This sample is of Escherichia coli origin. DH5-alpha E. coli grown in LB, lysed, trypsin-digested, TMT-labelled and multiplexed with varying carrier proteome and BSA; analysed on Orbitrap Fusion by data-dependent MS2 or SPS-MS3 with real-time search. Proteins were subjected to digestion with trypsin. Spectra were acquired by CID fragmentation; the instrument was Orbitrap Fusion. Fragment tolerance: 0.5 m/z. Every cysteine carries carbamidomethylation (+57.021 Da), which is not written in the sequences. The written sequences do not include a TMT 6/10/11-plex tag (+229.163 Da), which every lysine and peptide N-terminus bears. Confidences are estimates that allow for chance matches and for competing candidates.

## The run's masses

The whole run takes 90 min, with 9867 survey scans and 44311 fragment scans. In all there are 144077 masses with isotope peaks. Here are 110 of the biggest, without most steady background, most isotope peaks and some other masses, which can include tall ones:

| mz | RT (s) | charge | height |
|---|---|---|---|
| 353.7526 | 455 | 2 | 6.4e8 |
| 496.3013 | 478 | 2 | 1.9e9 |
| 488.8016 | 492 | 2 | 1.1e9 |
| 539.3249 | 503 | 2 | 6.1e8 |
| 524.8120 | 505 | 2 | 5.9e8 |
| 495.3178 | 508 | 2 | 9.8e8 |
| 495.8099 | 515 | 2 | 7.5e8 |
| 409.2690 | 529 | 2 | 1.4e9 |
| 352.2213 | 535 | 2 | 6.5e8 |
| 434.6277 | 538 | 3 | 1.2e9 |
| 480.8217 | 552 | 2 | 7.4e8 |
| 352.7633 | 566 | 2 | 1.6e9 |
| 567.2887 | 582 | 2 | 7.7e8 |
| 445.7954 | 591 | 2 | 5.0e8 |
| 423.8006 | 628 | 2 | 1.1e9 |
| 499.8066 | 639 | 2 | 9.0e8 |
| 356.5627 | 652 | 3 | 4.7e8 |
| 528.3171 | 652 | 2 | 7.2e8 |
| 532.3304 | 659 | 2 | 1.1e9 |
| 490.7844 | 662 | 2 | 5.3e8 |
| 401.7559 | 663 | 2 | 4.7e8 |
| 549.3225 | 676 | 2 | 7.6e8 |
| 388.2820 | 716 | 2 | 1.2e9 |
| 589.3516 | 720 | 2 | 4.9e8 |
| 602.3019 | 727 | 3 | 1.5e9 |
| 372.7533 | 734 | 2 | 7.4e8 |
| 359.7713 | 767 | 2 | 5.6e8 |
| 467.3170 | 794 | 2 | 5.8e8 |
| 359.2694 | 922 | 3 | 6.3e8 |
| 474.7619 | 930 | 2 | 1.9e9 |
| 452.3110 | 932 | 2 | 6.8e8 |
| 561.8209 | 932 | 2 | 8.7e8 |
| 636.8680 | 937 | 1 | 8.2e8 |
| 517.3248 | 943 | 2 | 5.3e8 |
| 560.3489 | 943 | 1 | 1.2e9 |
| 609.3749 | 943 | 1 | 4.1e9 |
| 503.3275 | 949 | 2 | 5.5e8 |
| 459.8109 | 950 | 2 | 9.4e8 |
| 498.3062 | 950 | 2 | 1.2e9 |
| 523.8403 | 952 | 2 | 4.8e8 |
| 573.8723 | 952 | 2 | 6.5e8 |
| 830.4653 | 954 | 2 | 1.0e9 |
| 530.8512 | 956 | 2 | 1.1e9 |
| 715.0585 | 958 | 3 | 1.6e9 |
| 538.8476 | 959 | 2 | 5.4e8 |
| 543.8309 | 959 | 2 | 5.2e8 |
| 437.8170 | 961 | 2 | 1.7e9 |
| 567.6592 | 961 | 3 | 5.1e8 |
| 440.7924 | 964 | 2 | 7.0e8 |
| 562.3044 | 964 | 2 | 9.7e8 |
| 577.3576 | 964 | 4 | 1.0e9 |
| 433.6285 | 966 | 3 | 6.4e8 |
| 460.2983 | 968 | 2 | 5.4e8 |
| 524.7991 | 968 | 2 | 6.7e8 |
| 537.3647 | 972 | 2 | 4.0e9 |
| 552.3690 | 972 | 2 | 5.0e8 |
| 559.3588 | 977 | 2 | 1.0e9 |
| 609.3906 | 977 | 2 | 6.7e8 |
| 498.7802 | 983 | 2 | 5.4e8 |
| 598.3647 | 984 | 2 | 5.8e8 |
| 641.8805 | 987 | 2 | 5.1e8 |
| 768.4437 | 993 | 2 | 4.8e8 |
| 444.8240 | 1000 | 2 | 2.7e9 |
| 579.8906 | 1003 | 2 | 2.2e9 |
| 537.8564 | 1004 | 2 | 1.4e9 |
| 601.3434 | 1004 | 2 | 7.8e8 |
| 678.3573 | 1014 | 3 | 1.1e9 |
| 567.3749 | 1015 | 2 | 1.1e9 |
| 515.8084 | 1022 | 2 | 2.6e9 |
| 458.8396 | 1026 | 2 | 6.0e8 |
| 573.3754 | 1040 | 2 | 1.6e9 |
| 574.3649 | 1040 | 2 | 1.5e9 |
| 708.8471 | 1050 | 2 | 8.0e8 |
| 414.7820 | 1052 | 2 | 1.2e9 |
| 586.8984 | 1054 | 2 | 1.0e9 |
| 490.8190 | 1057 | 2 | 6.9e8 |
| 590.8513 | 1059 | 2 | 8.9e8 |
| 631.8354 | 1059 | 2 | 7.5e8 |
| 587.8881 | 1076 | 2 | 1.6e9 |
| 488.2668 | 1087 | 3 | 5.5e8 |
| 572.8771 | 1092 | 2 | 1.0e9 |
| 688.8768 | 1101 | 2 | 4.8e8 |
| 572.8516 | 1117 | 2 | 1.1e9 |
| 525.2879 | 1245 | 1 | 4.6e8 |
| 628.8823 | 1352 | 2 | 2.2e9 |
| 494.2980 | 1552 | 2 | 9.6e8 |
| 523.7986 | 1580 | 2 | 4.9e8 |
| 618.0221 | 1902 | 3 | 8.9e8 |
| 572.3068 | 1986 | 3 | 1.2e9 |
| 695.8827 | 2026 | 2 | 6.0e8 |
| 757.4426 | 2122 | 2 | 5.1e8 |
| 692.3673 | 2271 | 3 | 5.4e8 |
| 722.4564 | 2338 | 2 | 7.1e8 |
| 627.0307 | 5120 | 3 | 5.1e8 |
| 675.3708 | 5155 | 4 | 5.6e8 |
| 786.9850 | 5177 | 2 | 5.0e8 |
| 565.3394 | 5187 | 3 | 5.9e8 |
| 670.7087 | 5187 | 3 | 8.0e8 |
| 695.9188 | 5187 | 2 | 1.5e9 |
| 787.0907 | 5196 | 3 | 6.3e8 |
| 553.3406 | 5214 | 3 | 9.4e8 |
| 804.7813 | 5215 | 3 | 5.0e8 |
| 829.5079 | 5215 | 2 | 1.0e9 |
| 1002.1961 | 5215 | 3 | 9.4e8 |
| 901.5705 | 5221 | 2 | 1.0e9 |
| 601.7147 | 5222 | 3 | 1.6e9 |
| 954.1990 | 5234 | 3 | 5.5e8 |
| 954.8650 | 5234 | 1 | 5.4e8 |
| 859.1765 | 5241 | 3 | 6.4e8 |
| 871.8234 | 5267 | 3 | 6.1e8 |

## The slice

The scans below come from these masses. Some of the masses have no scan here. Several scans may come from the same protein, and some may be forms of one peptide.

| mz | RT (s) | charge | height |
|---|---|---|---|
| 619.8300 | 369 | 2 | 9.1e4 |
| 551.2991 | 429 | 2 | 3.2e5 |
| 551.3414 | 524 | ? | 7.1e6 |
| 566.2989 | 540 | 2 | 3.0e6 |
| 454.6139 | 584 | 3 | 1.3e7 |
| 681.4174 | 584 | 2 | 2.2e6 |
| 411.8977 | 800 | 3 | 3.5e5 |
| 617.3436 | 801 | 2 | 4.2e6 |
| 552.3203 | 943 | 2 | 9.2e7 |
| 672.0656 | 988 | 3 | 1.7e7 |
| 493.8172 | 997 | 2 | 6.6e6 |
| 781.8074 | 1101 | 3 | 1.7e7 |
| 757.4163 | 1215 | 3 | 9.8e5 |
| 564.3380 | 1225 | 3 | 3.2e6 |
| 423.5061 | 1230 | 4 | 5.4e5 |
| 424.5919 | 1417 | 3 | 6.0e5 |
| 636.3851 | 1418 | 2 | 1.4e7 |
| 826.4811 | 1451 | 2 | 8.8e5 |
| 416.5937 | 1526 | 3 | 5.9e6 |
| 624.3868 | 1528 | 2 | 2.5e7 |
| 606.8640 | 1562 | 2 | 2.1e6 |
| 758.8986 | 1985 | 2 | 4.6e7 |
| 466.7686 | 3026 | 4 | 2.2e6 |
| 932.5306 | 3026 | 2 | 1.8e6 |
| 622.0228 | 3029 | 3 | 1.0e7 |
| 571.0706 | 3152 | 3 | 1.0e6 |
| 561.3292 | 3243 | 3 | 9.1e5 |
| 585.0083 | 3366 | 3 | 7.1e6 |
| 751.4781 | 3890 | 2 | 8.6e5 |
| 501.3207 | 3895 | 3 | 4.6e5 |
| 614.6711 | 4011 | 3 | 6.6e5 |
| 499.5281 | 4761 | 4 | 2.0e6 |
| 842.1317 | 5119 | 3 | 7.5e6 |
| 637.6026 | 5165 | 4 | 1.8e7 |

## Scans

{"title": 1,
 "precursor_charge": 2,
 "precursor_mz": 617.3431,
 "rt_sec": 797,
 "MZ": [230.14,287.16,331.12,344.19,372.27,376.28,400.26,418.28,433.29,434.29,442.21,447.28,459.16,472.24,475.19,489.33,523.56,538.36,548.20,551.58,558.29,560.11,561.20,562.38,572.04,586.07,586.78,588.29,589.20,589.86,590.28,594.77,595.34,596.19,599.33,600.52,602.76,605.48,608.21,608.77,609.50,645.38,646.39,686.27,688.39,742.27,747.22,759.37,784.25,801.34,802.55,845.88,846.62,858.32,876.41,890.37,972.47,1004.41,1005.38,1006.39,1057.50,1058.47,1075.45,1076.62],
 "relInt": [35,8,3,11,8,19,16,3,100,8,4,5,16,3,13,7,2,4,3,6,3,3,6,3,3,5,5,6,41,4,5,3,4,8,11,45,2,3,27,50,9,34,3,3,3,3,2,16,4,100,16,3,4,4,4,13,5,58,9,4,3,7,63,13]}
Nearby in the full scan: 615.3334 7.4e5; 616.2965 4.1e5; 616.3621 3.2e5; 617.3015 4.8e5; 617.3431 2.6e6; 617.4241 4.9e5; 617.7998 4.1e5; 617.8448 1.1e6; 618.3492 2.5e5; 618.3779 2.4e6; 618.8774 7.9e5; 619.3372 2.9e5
ID: NMNPDGK (99%)
Protein: Large ribosomal subunit assembly factor BipA (bipA, P0A3B3)
Peak identities: {"801.34": "b5", "433.29": "y2", "608.77": "prec-H2O^2", "589.20": "b3", "645.38": "y4", "376.28": "y1", "759.37": "y5", "890.37": "y6", "475.19": "b2", "344.19": "b1", "434.29": "y2+i", "561.20": "a3", "447.28": "a2", "858.32": "b6", "784.25": "b5-NH3", "548.20": "y3", "742.27": "y5-NH3", "686.27": "b4", "646.39": "y4+i"}

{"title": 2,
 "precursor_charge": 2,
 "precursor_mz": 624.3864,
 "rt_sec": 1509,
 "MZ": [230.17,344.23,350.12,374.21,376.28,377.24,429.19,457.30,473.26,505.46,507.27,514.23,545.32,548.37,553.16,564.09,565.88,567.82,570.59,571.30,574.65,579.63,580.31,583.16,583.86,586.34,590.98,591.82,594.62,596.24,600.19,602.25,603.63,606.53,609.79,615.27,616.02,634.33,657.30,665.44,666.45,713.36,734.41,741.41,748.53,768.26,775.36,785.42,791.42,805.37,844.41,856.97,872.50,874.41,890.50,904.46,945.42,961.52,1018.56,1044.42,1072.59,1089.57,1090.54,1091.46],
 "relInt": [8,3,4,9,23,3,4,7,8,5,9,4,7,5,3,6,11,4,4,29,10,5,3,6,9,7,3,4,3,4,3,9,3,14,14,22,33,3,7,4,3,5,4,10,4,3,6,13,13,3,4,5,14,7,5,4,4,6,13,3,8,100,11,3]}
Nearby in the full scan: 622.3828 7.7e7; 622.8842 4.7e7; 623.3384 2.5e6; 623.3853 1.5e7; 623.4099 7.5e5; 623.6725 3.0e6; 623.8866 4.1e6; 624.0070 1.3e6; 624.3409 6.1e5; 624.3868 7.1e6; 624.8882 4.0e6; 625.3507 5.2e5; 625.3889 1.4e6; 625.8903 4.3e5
ID: GGLGNLMK (98%)
Protein: Nucleoid-associated protein YbaB (ybaB, P0A8B7)
Peak identities: {"376.28": "y1", "615.27": "prec-H2O^2", "872.50": "b7", "791.42": "y5", "741.41": "b6", "507.27": "y2", "457.30": "b3", "961.52": "y7", "904.46": "y6", "514.23": "b4", "429.19": "a3", "734.41": "y4", "844.41": "a7", "377.24": "y1+i", "344.23": "b2"}

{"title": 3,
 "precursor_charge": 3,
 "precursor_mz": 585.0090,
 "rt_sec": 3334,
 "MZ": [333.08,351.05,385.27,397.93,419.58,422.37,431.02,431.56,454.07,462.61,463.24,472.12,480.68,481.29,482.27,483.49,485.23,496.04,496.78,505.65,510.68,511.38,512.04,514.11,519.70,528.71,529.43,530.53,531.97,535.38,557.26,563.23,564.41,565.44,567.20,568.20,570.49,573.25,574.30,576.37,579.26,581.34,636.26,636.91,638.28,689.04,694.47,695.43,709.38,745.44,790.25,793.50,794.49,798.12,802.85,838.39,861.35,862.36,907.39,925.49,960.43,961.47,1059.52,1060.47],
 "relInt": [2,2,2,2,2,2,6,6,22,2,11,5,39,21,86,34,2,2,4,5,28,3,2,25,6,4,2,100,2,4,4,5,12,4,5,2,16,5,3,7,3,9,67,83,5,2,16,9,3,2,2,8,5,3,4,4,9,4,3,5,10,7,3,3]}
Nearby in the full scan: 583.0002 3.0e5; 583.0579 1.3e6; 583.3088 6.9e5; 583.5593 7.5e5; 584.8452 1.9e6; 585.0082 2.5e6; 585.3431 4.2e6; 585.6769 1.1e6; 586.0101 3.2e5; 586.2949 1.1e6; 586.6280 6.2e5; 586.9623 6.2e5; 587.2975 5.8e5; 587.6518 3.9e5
ID: ASGTDEAVVLVPPIR (99%)
Protein: Large ribosomal subunit assembly factor BipA (bipA, P0A3B3)
Peak identities: {"530.53": "b9^2", "482.27": "y4", "636.26": "b11^2", "480.68": "b8^2", "694.47": "y6", "564.41": "y5-NH3", "960.43": "b8", "695.43": "y6+i", "581.34": "y5", "861.35": "b7", "793.50": "y7", "961.47": "b8+i", "794.49": "y7+i", "862.36": "b7+i", "565.44": "y5-NH3+i", "1059.52": "b9", "1060.47": "b9+i", "385.27": "y3", "790.25": "b6"}

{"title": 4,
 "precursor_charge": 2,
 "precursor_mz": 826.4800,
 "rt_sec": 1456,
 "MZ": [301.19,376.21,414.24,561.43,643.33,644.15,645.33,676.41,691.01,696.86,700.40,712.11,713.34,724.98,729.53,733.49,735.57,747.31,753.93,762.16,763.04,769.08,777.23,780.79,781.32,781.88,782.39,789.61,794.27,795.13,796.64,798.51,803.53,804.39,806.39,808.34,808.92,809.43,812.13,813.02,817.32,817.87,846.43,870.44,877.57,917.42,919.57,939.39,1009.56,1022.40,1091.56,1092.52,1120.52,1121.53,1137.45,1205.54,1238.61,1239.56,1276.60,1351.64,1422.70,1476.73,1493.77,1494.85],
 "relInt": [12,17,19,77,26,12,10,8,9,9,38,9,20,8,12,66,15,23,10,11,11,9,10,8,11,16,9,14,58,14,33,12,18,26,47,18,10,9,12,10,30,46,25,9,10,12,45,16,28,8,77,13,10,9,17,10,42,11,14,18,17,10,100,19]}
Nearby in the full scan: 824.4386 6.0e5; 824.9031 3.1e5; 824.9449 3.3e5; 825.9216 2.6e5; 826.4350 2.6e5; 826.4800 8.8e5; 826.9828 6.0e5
ID: AITQYIGDNAK (99%)
Protein: Uncharacterized protein YjgR (yjgR, P39342)
Peak identities: {"1091.56": "b8", "561.43": "y3", "733.49": "y5", "806.39": "b5", "817.87": "prec-H2O^2", "919.57": "b6", "1238.61": "y9", "1009.56": "y7", "643.33": "b4", "846.43": "y6", "414.24": "b2", "1351.64": "y10", "376.21": "y1", "1137.45": "y8", "1276.60": "b10", "1092.52": "b8+i", "301.19": "b1", "644.15": "b4+i", "1239.56": "y9+i", "1205.54": "b9", "1120.52": "y8-NH3", "1121.53": "y8-NH3+i", "676.41": "y4"}

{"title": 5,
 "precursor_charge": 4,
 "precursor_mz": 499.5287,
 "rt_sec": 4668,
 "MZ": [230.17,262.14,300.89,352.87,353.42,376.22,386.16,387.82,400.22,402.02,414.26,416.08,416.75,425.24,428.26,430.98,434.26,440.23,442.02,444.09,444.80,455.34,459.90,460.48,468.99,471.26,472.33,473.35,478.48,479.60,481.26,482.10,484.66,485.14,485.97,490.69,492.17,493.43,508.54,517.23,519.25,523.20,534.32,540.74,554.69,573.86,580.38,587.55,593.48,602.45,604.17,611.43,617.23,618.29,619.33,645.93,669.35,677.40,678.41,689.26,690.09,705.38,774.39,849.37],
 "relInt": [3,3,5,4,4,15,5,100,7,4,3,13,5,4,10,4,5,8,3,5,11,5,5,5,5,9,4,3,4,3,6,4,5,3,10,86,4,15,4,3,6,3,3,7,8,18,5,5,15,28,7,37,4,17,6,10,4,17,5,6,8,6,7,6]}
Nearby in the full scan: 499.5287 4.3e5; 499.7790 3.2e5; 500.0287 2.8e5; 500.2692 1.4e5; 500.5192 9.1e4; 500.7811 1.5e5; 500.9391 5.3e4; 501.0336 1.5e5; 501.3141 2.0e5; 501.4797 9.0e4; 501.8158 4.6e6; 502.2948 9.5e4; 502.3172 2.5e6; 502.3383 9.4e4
ID: MASVSSGMQLPPGFK (99%)
Protein: Nucleoid-associated protein YbaB (ybaB, P0A8B7)
Peak identities: {"387.82": "y5^2", "490.69": "b8^2", "611.43": "b10^2", "602.45": "y9^2 or b10-H2O^2", "573.86": "y8^2", "677.40": "y4", "618.29": "b4", "376.22": "y1", "416.08": "b7-H2O^2", "645.93": "y10^2", "519.25": "b3", "619.33": "b4+i", "849.37": "b7", "705.38": "b5", "580.38": "y3", "678.41": "y4+i", "523.20": "y2"}

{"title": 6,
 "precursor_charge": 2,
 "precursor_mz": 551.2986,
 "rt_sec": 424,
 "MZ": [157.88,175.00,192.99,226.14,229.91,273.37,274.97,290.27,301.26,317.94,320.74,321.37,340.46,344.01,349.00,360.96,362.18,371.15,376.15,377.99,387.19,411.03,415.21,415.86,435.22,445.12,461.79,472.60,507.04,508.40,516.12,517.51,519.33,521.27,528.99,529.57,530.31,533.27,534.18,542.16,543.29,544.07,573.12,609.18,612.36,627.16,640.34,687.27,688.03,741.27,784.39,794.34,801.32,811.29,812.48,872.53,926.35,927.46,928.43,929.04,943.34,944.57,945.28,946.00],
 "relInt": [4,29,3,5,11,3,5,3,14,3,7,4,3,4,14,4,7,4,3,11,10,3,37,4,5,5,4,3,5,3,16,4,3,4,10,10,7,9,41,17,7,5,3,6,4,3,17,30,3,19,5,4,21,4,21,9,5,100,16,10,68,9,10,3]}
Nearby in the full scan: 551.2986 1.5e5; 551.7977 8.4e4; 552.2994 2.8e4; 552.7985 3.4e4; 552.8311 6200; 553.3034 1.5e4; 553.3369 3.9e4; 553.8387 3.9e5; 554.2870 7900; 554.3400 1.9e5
ID: ANPQTADR (99%)
Protein: Exodeoxyribonuclease III (xthA, P09030)
Peak identities: {"927.46": "b7", "415.21": "b2", "687.27": "y6", "175.00": "y1", "801.32": "y7", "812.48": "b6", "741.27": "b5", "640.34": "b4", "542.16": "prec-H2O^2", "928.43": "b7+i", "301.26": "b1", "387.19": "a2", "445.12": "y4-NH3", "794.34": "b6-H2O", "612.36": "a4"}

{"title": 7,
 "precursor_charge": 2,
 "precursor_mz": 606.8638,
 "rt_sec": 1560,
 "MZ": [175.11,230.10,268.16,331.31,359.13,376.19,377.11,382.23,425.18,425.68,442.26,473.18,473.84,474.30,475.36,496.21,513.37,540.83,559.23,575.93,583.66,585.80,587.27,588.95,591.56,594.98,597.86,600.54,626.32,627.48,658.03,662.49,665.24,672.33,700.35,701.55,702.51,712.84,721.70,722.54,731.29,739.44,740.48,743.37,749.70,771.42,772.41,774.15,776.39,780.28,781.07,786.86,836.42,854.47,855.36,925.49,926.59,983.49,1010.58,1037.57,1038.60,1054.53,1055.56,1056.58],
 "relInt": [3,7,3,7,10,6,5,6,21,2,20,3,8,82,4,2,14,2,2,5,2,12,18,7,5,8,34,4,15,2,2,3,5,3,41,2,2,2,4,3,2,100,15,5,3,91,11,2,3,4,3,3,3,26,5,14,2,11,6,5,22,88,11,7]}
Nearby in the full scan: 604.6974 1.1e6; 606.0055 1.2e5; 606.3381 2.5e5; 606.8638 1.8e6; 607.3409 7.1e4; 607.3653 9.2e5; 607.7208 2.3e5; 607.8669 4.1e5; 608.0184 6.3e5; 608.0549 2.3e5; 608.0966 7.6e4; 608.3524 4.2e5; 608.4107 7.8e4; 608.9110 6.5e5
ID: EDILAPGLR (99%)
Protein: G/U mismatch-specific DNA glycosylase (mug, P0A9H1)
Peak identities: {"739.44": "y7", "771.42": "b5", "474.30": "b2", "700.35": "b4", "597.86": "prec-H2O^2", "854.47": "y8", "1038.60": "b8", "425.18": "y4-NH3", "442.26": "y4", "587.27": "b3", "740.48": "y7+i", "626.32": "y6", "925.49": "b7", "513.37": "y5", "772.41": "b5+i", "359.13": "b1", "331.31": "a1", "1010.58": "a8", "743.37": "a5", "855.36": "y8+i", "475.36": "b2+i", "175.11": "y1", "836.42": "y8-H2O", "926.59": "b7+i", "559.23": "a3", "496.21": "y5-NH3", "627.48": "y6+i"}

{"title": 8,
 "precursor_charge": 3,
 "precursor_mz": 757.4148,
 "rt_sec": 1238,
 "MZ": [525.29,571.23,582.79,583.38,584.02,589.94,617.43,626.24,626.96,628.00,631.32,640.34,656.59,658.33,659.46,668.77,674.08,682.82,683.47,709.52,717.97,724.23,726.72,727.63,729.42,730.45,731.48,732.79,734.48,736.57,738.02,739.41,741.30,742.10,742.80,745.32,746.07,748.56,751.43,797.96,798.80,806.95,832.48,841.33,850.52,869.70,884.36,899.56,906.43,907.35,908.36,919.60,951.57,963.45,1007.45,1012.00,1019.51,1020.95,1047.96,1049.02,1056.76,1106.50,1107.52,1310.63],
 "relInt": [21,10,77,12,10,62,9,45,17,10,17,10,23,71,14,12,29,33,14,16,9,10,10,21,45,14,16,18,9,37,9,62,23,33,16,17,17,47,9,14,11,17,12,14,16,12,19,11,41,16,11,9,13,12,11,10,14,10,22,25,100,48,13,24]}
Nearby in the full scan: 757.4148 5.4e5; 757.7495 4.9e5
ID: unassigned

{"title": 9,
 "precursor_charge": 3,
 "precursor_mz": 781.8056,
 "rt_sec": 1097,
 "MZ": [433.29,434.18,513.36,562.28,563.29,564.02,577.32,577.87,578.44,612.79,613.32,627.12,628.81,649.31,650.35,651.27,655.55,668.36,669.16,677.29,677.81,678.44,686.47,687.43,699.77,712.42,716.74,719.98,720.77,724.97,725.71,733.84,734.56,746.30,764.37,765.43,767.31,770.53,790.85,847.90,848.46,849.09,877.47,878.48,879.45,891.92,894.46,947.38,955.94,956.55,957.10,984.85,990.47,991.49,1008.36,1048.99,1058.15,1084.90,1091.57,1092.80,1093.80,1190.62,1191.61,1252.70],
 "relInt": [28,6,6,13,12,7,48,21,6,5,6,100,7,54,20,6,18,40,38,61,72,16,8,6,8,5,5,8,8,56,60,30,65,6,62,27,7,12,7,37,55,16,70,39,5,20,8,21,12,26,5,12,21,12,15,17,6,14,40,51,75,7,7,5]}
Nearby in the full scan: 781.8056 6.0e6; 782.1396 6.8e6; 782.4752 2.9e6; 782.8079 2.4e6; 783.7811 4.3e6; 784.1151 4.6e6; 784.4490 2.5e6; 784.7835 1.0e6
ID: VKPNQQVTIIDSEGK (99%)
Protein: Large ribosomal subunit assembly factor BipA (bipA, P0A3B3)
Peak identities: {"627.12": "b7^2", "677.81": "b8^2", "877.47": "y6", "764.37": "y5", "724.97": "b9-H2O^2", "848.46": "b11^2", "649.31": "y4", "577.32": "b6^2", "668.36": "b8-H2O^2 or b2-H2O", "1091.57": "y8", "878.48": "y6+i", "733.84": "b9^2", "433.29": "y2", "765.43": "y5+i", "956.55": "b13^2", "990.47": "y7", "650.35": "y4+i", "891.92": "b12^2", "1008.36": "y14^2", "562.28": "y3", "984.85": "b14^2", "991.49": "y7+i", "686.47": "b2", "1190.62": "y9", "513.36": "b5^2", "434.18": "y2+i", "746.30": "y5-H2O", "1252.70": "b7"}

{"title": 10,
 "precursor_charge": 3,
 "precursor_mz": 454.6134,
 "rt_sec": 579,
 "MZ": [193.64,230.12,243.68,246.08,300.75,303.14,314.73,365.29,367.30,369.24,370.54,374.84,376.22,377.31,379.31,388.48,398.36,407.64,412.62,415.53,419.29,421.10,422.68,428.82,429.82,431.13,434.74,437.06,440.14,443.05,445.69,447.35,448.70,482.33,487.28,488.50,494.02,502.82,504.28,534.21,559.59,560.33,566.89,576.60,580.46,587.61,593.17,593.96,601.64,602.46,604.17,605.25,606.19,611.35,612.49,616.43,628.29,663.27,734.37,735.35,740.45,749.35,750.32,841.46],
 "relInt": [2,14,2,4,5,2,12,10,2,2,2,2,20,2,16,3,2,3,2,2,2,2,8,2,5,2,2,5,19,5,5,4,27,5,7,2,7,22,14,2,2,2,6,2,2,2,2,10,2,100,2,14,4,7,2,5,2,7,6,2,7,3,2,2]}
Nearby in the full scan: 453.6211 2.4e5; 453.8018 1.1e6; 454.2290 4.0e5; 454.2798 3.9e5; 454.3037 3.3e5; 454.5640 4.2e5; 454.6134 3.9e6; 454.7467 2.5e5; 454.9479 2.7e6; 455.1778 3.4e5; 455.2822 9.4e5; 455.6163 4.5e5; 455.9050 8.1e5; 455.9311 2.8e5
ID: RIEETQK (98%)
Protein: Nucleoid-associated protein YbaB (ybaB, P0A8B7)
Peak identities: {"448.70": "prec-H2O^3", "376.22": "y1", "379.31": "b4^2", "504.28": "y2", "605.25": "y3", "314.73": "b3^2", "487.28": "y2-NH3", "611.35": "b3-NH3", "734.37": "y4", "482.33": "b2-NH3", "429.82": "b5^2", "606.19": "y3+i", "377.31": "y1+i", "612.49": "b3-NH3+i", "735.35": "y4+i"}

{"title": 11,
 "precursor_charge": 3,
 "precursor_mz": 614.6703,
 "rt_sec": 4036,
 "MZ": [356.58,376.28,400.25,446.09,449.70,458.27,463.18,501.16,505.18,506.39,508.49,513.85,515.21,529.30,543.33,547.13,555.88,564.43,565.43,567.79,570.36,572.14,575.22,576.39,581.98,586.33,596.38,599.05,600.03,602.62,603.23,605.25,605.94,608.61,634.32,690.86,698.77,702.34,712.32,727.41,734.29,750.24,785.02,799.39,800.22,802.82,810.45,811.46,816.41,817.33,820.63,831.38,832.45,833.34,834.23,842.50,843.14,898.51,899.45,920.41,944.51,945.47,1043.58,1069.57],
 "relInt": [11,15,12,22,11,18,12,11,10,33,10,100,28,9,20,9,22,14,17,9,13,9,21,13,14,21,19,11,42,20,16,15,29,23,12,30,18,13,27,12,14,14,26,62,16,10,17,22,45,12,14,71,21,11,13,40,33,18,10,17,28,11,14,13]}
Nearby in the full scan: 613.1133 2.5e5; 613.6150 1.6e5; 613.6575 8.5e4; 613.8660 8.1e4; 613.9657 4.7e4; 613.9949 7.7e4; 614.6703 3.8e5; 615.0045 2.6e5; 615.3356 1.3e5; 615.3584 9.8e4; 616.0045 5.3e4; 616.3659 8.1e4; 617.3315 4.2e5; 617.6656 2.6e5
ID: DIPFELVSHEGLTR (99%)
Protein: Formyltetrahydrofolate deformylase (purU, P37051)
Peak identities: {"831.38": "b5", "799.39": "y7", "506.39": "y9^2", "944.51": "b6", "712.32": "y6", "446.09": "y4", "575.22": "y5", "832.45": "b5+i", "898.51": "y8", "458.27": "b2", "698.77": "b10^2", "800.22": "y7+i", "1043.58": "b7", "702.34": "b4", "727.41": "b11^2", "400.25": "y7^2", "634.32": "b9^2", "945.47": "b6+i", "449.70": "y8^2", "899.45": "y8+i"}

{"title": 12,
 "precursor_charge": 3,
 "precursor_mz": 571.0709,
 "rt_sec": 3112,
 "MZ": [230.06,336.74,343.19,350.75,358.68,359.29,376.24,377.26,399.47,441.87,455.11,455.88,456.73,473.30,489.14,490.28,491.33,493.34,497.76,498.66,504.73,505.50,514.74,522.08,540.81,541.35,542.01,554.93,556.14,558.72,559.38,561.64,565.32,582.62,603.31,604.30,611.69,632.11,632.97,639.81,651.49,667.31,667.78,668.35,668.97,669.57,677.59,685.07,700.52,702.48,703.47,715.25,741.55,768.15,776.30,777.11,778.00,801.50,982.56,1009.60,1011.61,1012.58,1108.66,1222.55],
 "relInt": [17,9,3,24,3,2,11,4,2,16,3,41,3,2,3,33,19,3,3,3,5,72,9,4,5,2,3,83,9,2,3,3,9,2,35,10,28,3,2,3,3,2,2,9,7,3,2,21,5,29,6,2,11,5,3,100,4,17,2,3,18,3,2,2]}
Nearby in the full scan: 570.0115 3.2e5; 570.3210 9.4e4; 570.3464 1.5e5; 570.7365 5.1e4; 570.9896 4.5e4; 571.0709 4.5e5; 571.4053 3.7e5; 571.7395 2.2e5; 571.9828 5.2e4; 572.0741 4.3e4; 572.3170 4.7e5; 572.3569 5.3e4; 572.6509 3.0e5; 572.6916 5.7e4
ID: LKPIVVINK (99%)
Protein: Large ribosomal subunit assembly factor BipA (bipA, P0A3B3)
Peak identities: {"554.93": "b6^2", "505.50": "b5^2", "455.88": "b4^2", "603.31": "y3", "490.28": "y2", "702.48": "y4", "611.69": "b7^2", "350.75": "b2^2", "685.07": "y8^2", "1011.61": "y7", "801.50": "y5", "376.24": "y1", "604.30": "y3+i", "565.32": "prec-H2O^3", "668.35": "b8^2", "703.47": "y4+i", "700.52": "b2", "1009.60": "b5", "1012.58": "y7+i", "343.19": "b1", "473.30": "y2-NH3", "1108.66": "b6", "359.29": "y1-NH3"}

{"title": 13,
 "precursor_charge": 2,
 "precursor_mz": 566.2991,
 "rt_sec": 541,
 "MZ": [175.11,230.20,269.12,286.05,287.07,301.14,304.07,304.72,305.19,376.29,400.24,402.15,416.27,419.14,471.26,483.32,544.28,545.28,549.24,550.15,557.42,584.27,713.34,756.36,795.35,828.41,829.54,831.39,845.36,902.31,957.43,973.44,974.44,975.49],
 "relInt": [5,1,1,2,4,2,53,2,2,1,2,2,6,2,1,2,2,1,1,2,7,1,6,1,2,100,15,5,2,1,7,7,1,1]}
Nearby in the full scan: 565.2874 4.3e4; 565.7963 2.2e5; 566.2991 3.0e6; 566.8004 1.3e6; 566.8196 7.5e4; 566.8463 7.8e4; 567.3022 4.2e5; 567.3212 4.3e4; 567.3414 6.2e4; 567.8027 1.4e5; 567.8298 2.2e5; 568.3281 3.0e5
ID: GPVTEDER (99%)
Protein: Uncharacterized protein YjgR (yjgR, P39342)
Peak identities: {"828.41": "b6", "304.07": "y2", "829.54": "b6+i", "957.43": "b7", "557.42": "prec-H2O^2", "713.34": "b5", "175.11": "y1", "845.36": "y7", "419.14": "y3", "483.32": "b3", "286.05": "y2-H2O"}

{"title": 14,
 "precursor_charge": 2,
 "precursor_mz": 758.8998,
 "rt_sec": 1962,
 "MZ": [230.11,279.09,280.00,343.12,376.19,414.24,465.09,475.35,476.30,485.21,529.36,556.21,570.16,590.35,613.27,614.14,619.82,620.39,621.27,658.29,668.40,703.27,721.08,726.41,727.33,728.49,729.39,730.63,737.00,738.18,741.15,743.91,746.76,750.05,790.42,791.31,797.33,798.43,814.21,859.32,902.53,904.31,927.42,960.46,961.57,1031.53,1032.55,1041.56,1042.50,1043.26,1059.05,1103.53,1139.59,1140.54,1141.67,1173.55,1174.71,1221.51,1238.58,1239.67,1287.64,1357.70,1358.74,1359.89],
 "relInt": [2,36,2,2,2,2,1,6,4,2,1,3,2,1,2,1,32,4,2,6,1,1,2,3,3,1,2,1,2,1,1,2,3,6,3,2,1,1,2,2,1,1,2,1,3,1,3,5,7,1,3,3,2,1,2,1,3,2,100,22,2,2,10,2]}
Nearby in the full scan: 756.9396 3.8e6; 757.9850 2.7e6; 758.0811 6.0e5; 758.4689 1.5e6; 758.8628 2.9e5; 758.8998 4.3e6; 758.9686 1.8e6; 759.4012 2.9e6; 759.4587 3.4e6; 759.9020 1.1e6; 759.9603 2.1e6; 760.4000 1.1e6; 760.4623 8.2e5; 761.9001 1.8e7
ID: unidentified

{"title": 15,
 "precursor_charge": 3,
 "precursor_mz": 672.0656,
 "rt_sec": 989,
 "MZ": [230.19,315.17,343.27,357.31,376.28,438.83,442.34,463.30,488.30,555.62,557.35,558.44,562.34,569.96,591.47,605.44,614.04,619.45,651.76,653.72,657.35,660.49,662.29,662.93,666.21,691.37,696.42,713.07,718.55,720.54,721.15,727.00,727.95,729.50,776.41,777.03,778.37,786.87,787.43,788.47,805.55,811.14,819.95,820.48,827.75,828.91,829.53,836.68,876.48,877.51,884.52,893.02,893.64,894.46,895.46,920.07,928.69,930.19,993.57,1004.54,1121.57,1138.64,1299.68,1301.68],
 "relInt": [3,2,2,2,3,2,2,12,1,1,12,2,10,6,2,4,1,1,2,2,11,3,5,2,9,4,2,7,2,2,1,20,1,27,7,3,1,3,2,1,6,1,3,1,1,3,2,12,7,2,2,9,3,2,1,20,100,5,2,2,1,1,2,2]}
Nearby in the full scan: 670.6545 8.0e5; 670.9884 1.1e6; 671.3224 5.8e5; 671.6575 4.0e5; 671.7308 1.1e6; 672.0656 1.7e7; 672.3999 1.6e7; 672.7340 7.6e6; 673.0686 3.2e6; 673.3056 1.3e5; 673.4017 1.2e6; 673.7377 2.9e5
ID: LVDRPTVQANEVSK (99%)
Protein: G/U mismatch-specific DNA glycosylase (mug, P0A9H1)
Peak identities: {"729.50": "y11^2", "727.00": "b11^2", "557.35": "b3", "836.68": "y13^2", "463.30": "y2", "562.34": "y3", "666.21": "prec-H2O^3", "876.48": "y6", "776.41": "b12^2", "805.55": "y5", "569.96": "b8^2", "662.29": "b10^2", "605.44": "b9^2", "691.37": "y4", "376.28": "y1", "819.95": "b13^2", "786.87": "y12^2", "343.27": "b1", "558.44": "b3+i", "993.57": "b7-NH3", "720.54": "y11-H2O^2", "877.51": "y6+i", "696.42": "b4-NH3", "442.34": "b2", "1004.54": "y7", "1301.68": "y10", "1138.64": "b8"}

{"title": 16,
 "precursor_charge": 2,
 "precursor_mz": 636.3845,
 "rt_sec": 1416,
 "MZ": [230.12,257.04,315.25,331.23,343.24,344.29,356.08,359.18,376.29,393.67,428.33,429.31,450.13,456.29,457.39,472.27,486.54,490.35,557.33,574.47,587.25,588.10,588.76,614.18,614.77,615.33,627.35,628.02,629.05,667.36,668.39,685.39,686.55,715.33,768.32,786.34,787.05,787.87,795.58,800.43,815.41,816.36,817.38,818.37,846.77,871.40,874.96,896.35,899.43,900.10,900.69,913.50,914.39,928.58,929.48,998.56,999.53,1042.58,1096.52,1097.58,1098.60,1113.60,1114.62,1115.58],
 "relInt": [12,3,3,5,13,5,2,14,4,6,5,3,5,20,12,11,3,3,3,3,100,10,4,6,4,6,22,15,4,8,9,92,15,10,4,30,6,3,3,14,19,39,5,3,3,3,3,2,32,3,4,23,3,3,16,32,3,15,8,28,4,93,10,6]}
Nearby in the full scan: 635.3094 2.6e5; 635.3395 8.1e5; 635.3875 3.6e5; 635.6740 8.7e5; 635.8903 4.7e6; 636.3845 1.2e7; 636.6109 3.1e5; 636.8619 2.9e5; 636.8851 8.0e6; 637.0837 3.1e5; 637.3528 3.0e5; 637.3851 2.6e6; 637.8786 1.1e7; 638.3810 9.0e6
ID: ELDQALVVR (99%)
Protein: G/U mismatch-specific DNA glycosylase (mug, P0A9H1)
Peak identities: {"587.25": "b3", "685.39": "y6", "998.56": "b7", "899.43": "b6", "786.34": "b5", "1097.58": "b8", "913.50": "y8", "627.35": "prec-H2O^2", "686.55": "y6+i", "800.43": "y7", "359.18": "b1", "343.24": "y6^2", "472.27": "b2", "588.10": "b3+i", "715.33": "b4", "668.39": "y6-NH3", "667.36": "y6-H2O", "331.23": "a1", "768.32": "b5-H2O", "1098.60": "b8+i", "557.33": "y5", "257.04": "y2-NH3", "999.53": "b7+i", "914.39": "y8+i"}

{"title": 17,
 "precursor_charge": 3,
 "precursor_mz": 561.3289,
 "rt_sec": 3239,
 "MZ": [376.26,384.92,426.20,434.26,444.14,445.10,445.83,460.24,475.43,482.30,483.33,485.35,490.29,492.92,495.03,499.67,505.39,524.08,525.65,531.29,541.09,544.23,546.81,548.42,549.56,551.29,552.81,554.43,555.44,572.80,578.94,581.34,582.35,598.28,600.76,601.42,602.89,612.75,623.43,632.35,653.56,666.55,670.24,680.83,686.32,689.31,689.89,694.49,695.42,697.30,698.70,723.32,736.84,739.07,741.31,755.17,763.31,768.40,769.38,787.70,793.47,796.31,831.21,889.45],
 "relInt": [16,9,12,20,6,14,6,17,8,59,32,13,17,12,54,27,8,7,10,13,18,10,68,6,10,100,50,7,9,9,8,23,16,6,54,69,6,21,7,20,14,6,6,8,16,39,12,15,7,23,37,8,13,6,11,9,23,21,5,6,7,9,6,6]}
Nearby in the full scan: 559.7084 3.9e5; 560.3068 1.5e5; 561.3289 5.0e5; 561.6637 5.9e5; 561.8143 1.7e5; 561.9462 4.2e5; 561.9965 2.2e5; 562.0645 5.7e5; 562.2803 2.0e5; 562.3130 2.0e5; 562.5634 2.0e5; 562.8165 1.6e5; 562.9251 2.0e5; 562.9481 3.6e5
Compared with scan 3, the neutral mass is about 71.04 Da lighter. The peaks in common include that scan's y4, y5, y6 and y7. Moved by the same mass, divided by the ion's charge: that scan's b8 to 889.45 (b7 here), b9^2 to 495.03 (b8^2 here), b11^2 to 600.76 (b10^2 here).
ID: SGTDEAVVLVPPIR (85%)
Protein: Large ribosomal subunit assembly factor BipA (bipA, P0A3B3)
Peak identities: {"551.29": "b9^2", "546.81": "y10^2", "482.30": "y4", "495.03": "b8^2", "600.76": "b10^2", "581.34": "y5", "694.49": "y6", "555.44": "prec-H2O^3", "475.43": "b3", "793.47": "y7", "695.42": "y6+i", "889.45": "b7"}

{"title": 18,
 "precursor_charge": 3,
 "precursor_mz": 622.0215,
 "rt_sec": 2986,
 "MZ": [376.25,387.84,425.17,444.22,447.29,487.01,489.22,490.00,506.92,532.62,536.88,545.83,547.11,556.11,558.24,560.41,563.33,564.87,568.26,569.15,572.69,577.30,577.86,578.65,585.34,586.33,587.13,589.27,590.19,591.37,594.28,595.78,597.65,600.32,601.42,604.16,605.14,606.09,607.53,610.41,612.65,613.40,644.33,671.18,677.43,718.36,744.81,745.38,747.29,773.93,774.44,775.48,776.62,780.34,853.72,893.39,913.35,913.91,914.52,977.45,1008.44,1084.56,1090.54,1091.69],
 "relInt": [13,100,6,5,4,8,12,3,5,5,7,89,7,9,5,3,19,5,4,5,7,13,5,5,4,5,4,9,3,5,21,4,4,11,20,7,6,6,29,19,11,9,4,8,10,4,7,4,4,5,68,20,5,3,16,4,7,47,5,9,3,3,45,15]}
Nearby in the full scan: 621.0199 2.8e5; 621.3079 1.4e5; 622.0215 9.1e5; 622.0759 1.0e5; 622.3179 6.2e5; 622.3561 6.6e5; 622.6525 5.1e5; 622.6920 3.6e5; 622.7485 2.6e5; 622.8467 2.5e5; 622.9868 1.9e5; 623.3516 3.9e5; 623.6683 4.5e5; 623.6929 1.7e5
Compared with scan 5, this peptide measures about 131.04 Da lighter. The peaks in common include that scan's y1, y4 and y5^2. Shifted by that mass, divided by the ion's charge: that scan's b7 to 718.36 (b6 here), b8^2 to 425.17 (b7^2 here), b10^2 to 545.83 (b9^2 here).
ID: ASVSSGMQLPPGFK (99%)
Protein: Nucleoid-associated protein YbaB (ybaB, P0A8B7)
Peak identities: {"387.84": "y5^2", "545.83": "b9^2", "774.44": "y5", "1090.54": "b9", "594.28": "b10^2", "775.48": "y5+i", "563.33": "y3-NH3", "1091.69": "b9+i", "376.25": "y1", "489.22": "b8^2", "677.43": "y4", "977.45": "b8", "744.81": "b13^2", "425.17": "b7^2", "718.36": "b6"}

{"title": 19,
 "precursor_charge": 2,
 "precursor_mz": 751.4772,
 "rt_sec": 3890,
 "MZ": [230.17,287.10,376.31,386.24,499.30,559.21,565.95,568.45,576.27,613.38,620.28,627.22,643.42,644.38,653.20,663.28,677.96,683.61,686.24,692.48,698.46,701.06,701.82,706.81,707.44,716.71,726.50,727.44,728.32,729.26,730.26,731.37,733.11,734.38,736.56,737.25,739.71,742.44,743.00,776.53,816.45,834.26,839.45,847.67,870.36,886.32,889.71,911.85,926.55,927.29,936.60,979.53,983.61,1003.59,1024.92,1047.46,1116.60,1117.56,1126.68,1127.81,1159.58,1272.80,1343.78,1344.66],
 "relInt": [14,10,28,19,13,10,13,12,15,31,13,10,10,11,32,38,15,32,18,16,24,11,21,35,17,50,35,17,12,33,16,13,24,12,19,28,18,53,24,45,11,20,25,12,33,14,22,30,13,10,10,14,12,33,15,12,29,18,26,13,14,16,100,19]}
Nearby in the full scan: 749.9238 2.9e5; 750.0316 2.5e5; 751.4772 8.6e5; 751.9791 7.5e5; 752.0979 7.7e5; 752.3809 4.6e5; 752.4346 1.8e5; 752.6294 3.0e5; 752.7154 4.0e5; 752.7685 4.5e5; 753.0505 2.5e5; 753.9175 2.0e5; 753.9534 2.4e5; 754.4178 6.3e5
ID: GVINILSAEK (99%)
Protein: Uncharacterized protein YjgR (yjgR, P39342)
Peak identities: {"742.44": "prec-H2O^2", "776.53": "y5", "663.28": "y4", "726.50": "b5", "1003.59": "y7", "613.38": "b4", "1116.60": "y8", "376.31": "y1", "1126.68": "b9", "839.45": "b6", "698.46": "a5", "889.71": "y6", "386.24": "b2", "1117.56": "y8+i", "727.44": "b5+i", "576.27": "y3", "979.53": "b8-H2O", "926.55": "b7", "499.30": "b3", "1127.81": "b9+i", "287.10": "b1"}

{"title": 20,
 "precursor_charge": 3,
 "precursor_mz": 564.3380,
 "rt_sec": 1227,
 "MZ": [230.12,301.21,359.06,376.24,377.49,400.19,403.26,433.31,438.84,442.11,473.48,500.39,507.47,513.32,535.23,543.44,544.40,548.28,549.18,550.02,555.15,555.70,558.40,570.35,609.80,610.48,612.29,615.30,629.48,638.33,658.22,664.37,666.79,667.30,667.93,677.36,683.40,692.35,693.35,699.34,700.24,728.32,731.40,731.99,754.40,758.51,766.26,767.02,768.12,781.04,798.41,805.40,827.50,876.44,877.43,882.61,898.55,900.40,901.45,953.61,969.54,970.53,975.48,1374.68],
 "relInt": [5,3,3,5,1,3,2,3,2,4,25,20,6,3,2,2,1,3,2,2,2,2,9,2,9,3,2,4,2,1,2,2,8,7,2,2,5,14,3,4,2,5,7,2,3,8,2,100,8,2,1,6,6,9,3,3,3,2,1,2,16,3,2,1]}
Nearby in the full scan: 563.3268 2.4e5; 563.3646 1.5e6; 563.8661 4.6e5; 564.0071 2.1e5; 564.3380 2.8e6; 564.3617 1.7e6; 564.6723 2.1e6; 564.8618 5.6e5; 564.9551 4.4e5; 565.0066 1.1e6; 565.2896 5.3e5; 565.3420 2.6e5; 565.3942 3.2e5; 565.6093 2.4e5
ID: EGFELAVSRPK (99%)
Protein: Large ribosomal subunit assembly factor BipA (bipA, P0A3B3)
Peak identities: {"473.48": "y2", "500.39": "y7^2", "692.35": "b4", "558.40": "prec-H2O^3", "876.44": "b6", "609.80": "b9^2", "666.79": "y10^2", "805.40": "b5", "376.24": "y1", "699.34": "y4-NH3", "693.35": "b4+i", "877.43": "b6+i", "975.48": "b7", "700.24": "y4-NH3+i"}

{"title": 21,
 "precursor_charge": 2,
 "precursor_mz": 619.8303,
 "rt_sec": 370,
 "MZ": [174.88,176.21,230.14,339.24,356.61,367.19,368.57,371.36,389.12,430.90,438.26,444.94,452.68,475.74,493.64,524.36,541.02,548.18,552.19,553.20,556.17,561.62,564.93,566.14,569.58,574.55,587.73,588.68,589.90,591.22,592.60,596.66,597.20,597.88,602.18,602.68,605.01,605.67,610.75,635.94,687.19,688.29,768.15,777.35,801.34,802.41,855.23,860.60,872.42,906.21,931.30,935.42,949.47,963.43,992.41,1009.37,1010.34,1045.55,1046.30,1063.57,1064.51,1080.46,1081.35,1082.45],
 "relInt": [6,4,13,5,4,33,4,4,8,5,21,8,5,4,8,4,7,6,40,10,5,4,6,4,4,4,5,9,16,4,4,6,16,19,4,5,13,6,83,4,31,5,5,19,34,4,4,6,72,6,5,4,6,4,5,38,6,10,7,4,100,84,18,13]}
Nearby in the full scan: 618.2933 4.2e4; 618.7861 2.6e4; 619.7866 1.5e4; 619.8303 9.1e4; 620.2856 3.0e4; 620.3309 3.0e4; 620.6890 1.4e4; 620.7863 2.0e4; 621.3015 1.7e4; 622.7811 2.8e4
Against scan 6, this peptide measures about 137.06 Da heavier. Recurring here: scan 6's y6 and y7. Shifted by that mass: that scan's b1 to 438.26 (b2 here), b2 to 552.19 (b3 here), b4 to 777.35 (b5 here), b6 to 949.47 (b7 here), b7 to 1064.51 (b8 here).
ID: HANPQTADR (99%)
Protein: Exodeoxyribonuclease III (xthA, P09030)
Peak identities: {"1064.51": "b8", "610.75": "prec-H2O^2", "872.42": "y8", "552.19": "b3", "801.34": "y7", "367.19": "b1", "687.19": "y6", "438.26": "b2", "777.35": "b5", "553.20": "b3+i", "389.12": "b5^2", "949.47": "b7", "688.29": "y6+i", "339.24": "a1", "524.36": "a3", "802.41": "y7+i"}

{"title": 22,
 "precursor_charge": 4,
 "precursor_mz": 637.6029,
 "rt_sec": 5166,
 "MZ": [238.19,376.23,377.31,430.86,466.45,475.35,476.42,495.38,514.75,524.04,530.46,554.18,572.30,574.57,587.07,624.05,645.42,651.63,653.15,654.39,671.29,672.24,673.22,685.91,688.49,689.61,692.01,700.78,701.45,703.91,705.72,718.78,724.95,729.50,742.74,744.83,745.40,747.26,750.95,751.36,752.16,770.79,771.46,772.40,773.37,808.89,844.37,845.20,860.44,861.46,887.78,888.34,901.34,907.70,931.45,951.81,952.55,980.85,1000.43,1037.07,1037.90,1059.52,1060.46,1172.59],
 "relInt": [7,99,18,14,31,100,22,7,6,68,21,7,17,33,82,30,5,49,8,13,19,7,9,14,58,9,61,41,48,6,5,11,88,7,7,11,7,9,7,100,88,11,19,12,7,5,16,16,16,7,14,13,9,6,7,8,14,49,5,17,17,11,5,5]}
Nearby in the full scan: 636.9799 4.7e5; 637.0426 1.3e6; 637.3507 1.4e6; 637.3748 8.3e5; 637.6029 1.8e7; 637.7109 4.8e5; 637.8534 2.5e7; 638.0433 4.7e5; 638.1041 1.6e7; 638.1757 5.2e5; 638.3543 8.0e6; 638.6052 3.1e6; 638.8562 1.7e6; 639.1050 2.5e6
ID: MQEEIAQLEVTGESGAGLVK (99%)
Protein: Nucleoid-associated protein YbaB (ybaB, P0A8B7)
Peak identities: {"751.36": "b11^2", "475.35": "y2", "376.23": "y1", "524.04": "y9^2", "692.01": "b10-H2O^2", "688.49": "y12^2", "980.85": "b17^2", "700.78": "b10^2", "574.57": "y10^2", "466.45": "b6^2", "624.05": "y11^2", "476.42": "y2+i", "530.46": "b7^2", "377.31": "y1+i", "1037.07": "b18^2", "860.44": "y7 or b5", "844.37": "b13^2 or y15^2", "430.86": "y7^2 or b5^2", "887.78": "b14^2", "1059.52": "b7", "770.79": "b12-H2O^2", "744.83": "y13^2", "747.26": "b4", "901.34": "y16^2", "951.81": "b16^2", "238.19": "y2^2", "931.45": "b6", "495.38": "y8^2", "645.42": "y4", "808.89": "y14^2", "1060.46": "b7+i", "1172.59": "b8"}

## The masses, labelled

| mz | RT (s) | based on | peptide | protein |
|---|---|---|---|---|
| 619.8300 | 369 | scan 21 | HANPQTADR | xthA |
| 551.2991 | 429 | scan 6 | ANPQTADR | xthA |
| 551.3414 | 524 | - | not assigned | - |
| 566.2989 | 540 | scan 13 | GPVTEDER | yjgR |
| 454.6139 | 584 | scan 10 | RIEETQK | ybaB |
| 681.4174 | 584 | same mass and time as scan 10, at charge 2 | RIEETQK | ybaB |
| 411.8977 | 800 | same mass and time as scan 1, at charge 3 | NMNPDGK | bipA |
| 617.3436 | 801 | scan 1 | NMNPDGK | bipA |
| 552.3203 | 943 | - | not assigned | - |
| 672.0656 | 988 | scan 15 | LVDRPTVQANEVSK | mug |
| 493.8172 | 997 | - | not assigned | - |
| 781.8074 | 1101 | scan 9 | VKPNQQVTIIDSEGK | bipA |
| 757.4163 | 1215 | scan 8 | not assigned | - |
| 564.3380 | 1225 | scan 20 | EGFELAVSRPK | bipA |
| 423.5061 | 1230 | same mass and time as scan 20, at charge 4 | EGFELAVSRPK | bipA |
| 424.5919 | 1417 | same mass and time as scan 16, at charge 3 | ELDQALVVR | mug |
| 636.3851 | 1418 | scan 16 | ELDQALVVR | mug |
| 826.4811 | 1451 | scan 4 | AITQYIGDNAK | yjgR |
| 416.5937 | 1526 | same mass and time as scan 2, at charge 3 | GGLGNLMK | ybaB |
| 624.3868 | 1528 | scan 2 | GGLGNLMK | ybaB |
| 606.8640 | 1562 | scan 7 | EDILAPGLR | mug |
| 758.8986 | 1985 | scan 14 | not assigned | - |
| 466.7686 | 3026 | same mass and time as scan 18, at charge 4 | ASVSSGMQLPPGFK | ybaB |
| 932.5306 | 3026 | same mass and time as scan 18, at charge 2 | ASVSSGMQLPPGFK | ybaB |
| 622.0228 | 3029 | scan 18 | ASVSSGMQLPPGFK | ybaB |
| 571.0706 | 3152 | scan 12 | LKPIVVINK | bipA |
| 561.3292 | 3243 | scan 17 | SGTDEAVVLVPPIR | bipA |
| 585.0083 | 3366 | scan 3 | ASGTDEAVVLVPPIR | bipA |
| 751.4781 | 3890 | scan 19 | GVINILSAEK | yjgR |
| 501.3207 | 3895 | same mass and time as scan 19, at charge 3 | GVINILSAEK | yjgR |
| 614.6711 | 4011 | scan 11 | DIPFELVSHEGLTR | purU |
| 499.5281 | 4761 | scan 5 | MASVSSGMQLPPGFK | ybaB |
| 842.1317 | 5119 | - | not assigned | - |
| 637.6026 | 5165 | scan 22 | MQEEIAQLEVTGESGAGLVK | ybaB |

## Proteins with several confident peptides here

- Scans 1, 3, 9, 12, 17 and 20: 6 peptides of Large ribosomal subunit assembly factor BipA (bipA, P0A3B3). These scans cover residues 121-129, 231-245, 376-386, 428-434 and 548-562 of its 607 residues.
- Scans 2, 5, 10, 18 and 22: 5 peptides of Nucleoid-associated protein YbaB (ybaB, P0A8B7). These scans cover residues 5-12, 24-43, 83-89 and 92-106 of its 109 residues.
- Scans 4, 13 and 19: 3 peptides of Uncharacterized protein YjgR (yjgR, P39342). These scans cover residues 156-166, 218-227 and 388-395 of its 500 residues.
- Scans 6 and 21: 2 peptides of Exodeoxyribonuclease III (xthA, P09030). These scans cover residues 201-209 of its 268 residues.
- Scans 7, 15 and 16: 3 peptides of G/U mismatch-specific DNA glycosylase (mug, P0A9H1). These scans cover residues 3-11, 69-82 and 158-166 of its 168 residues.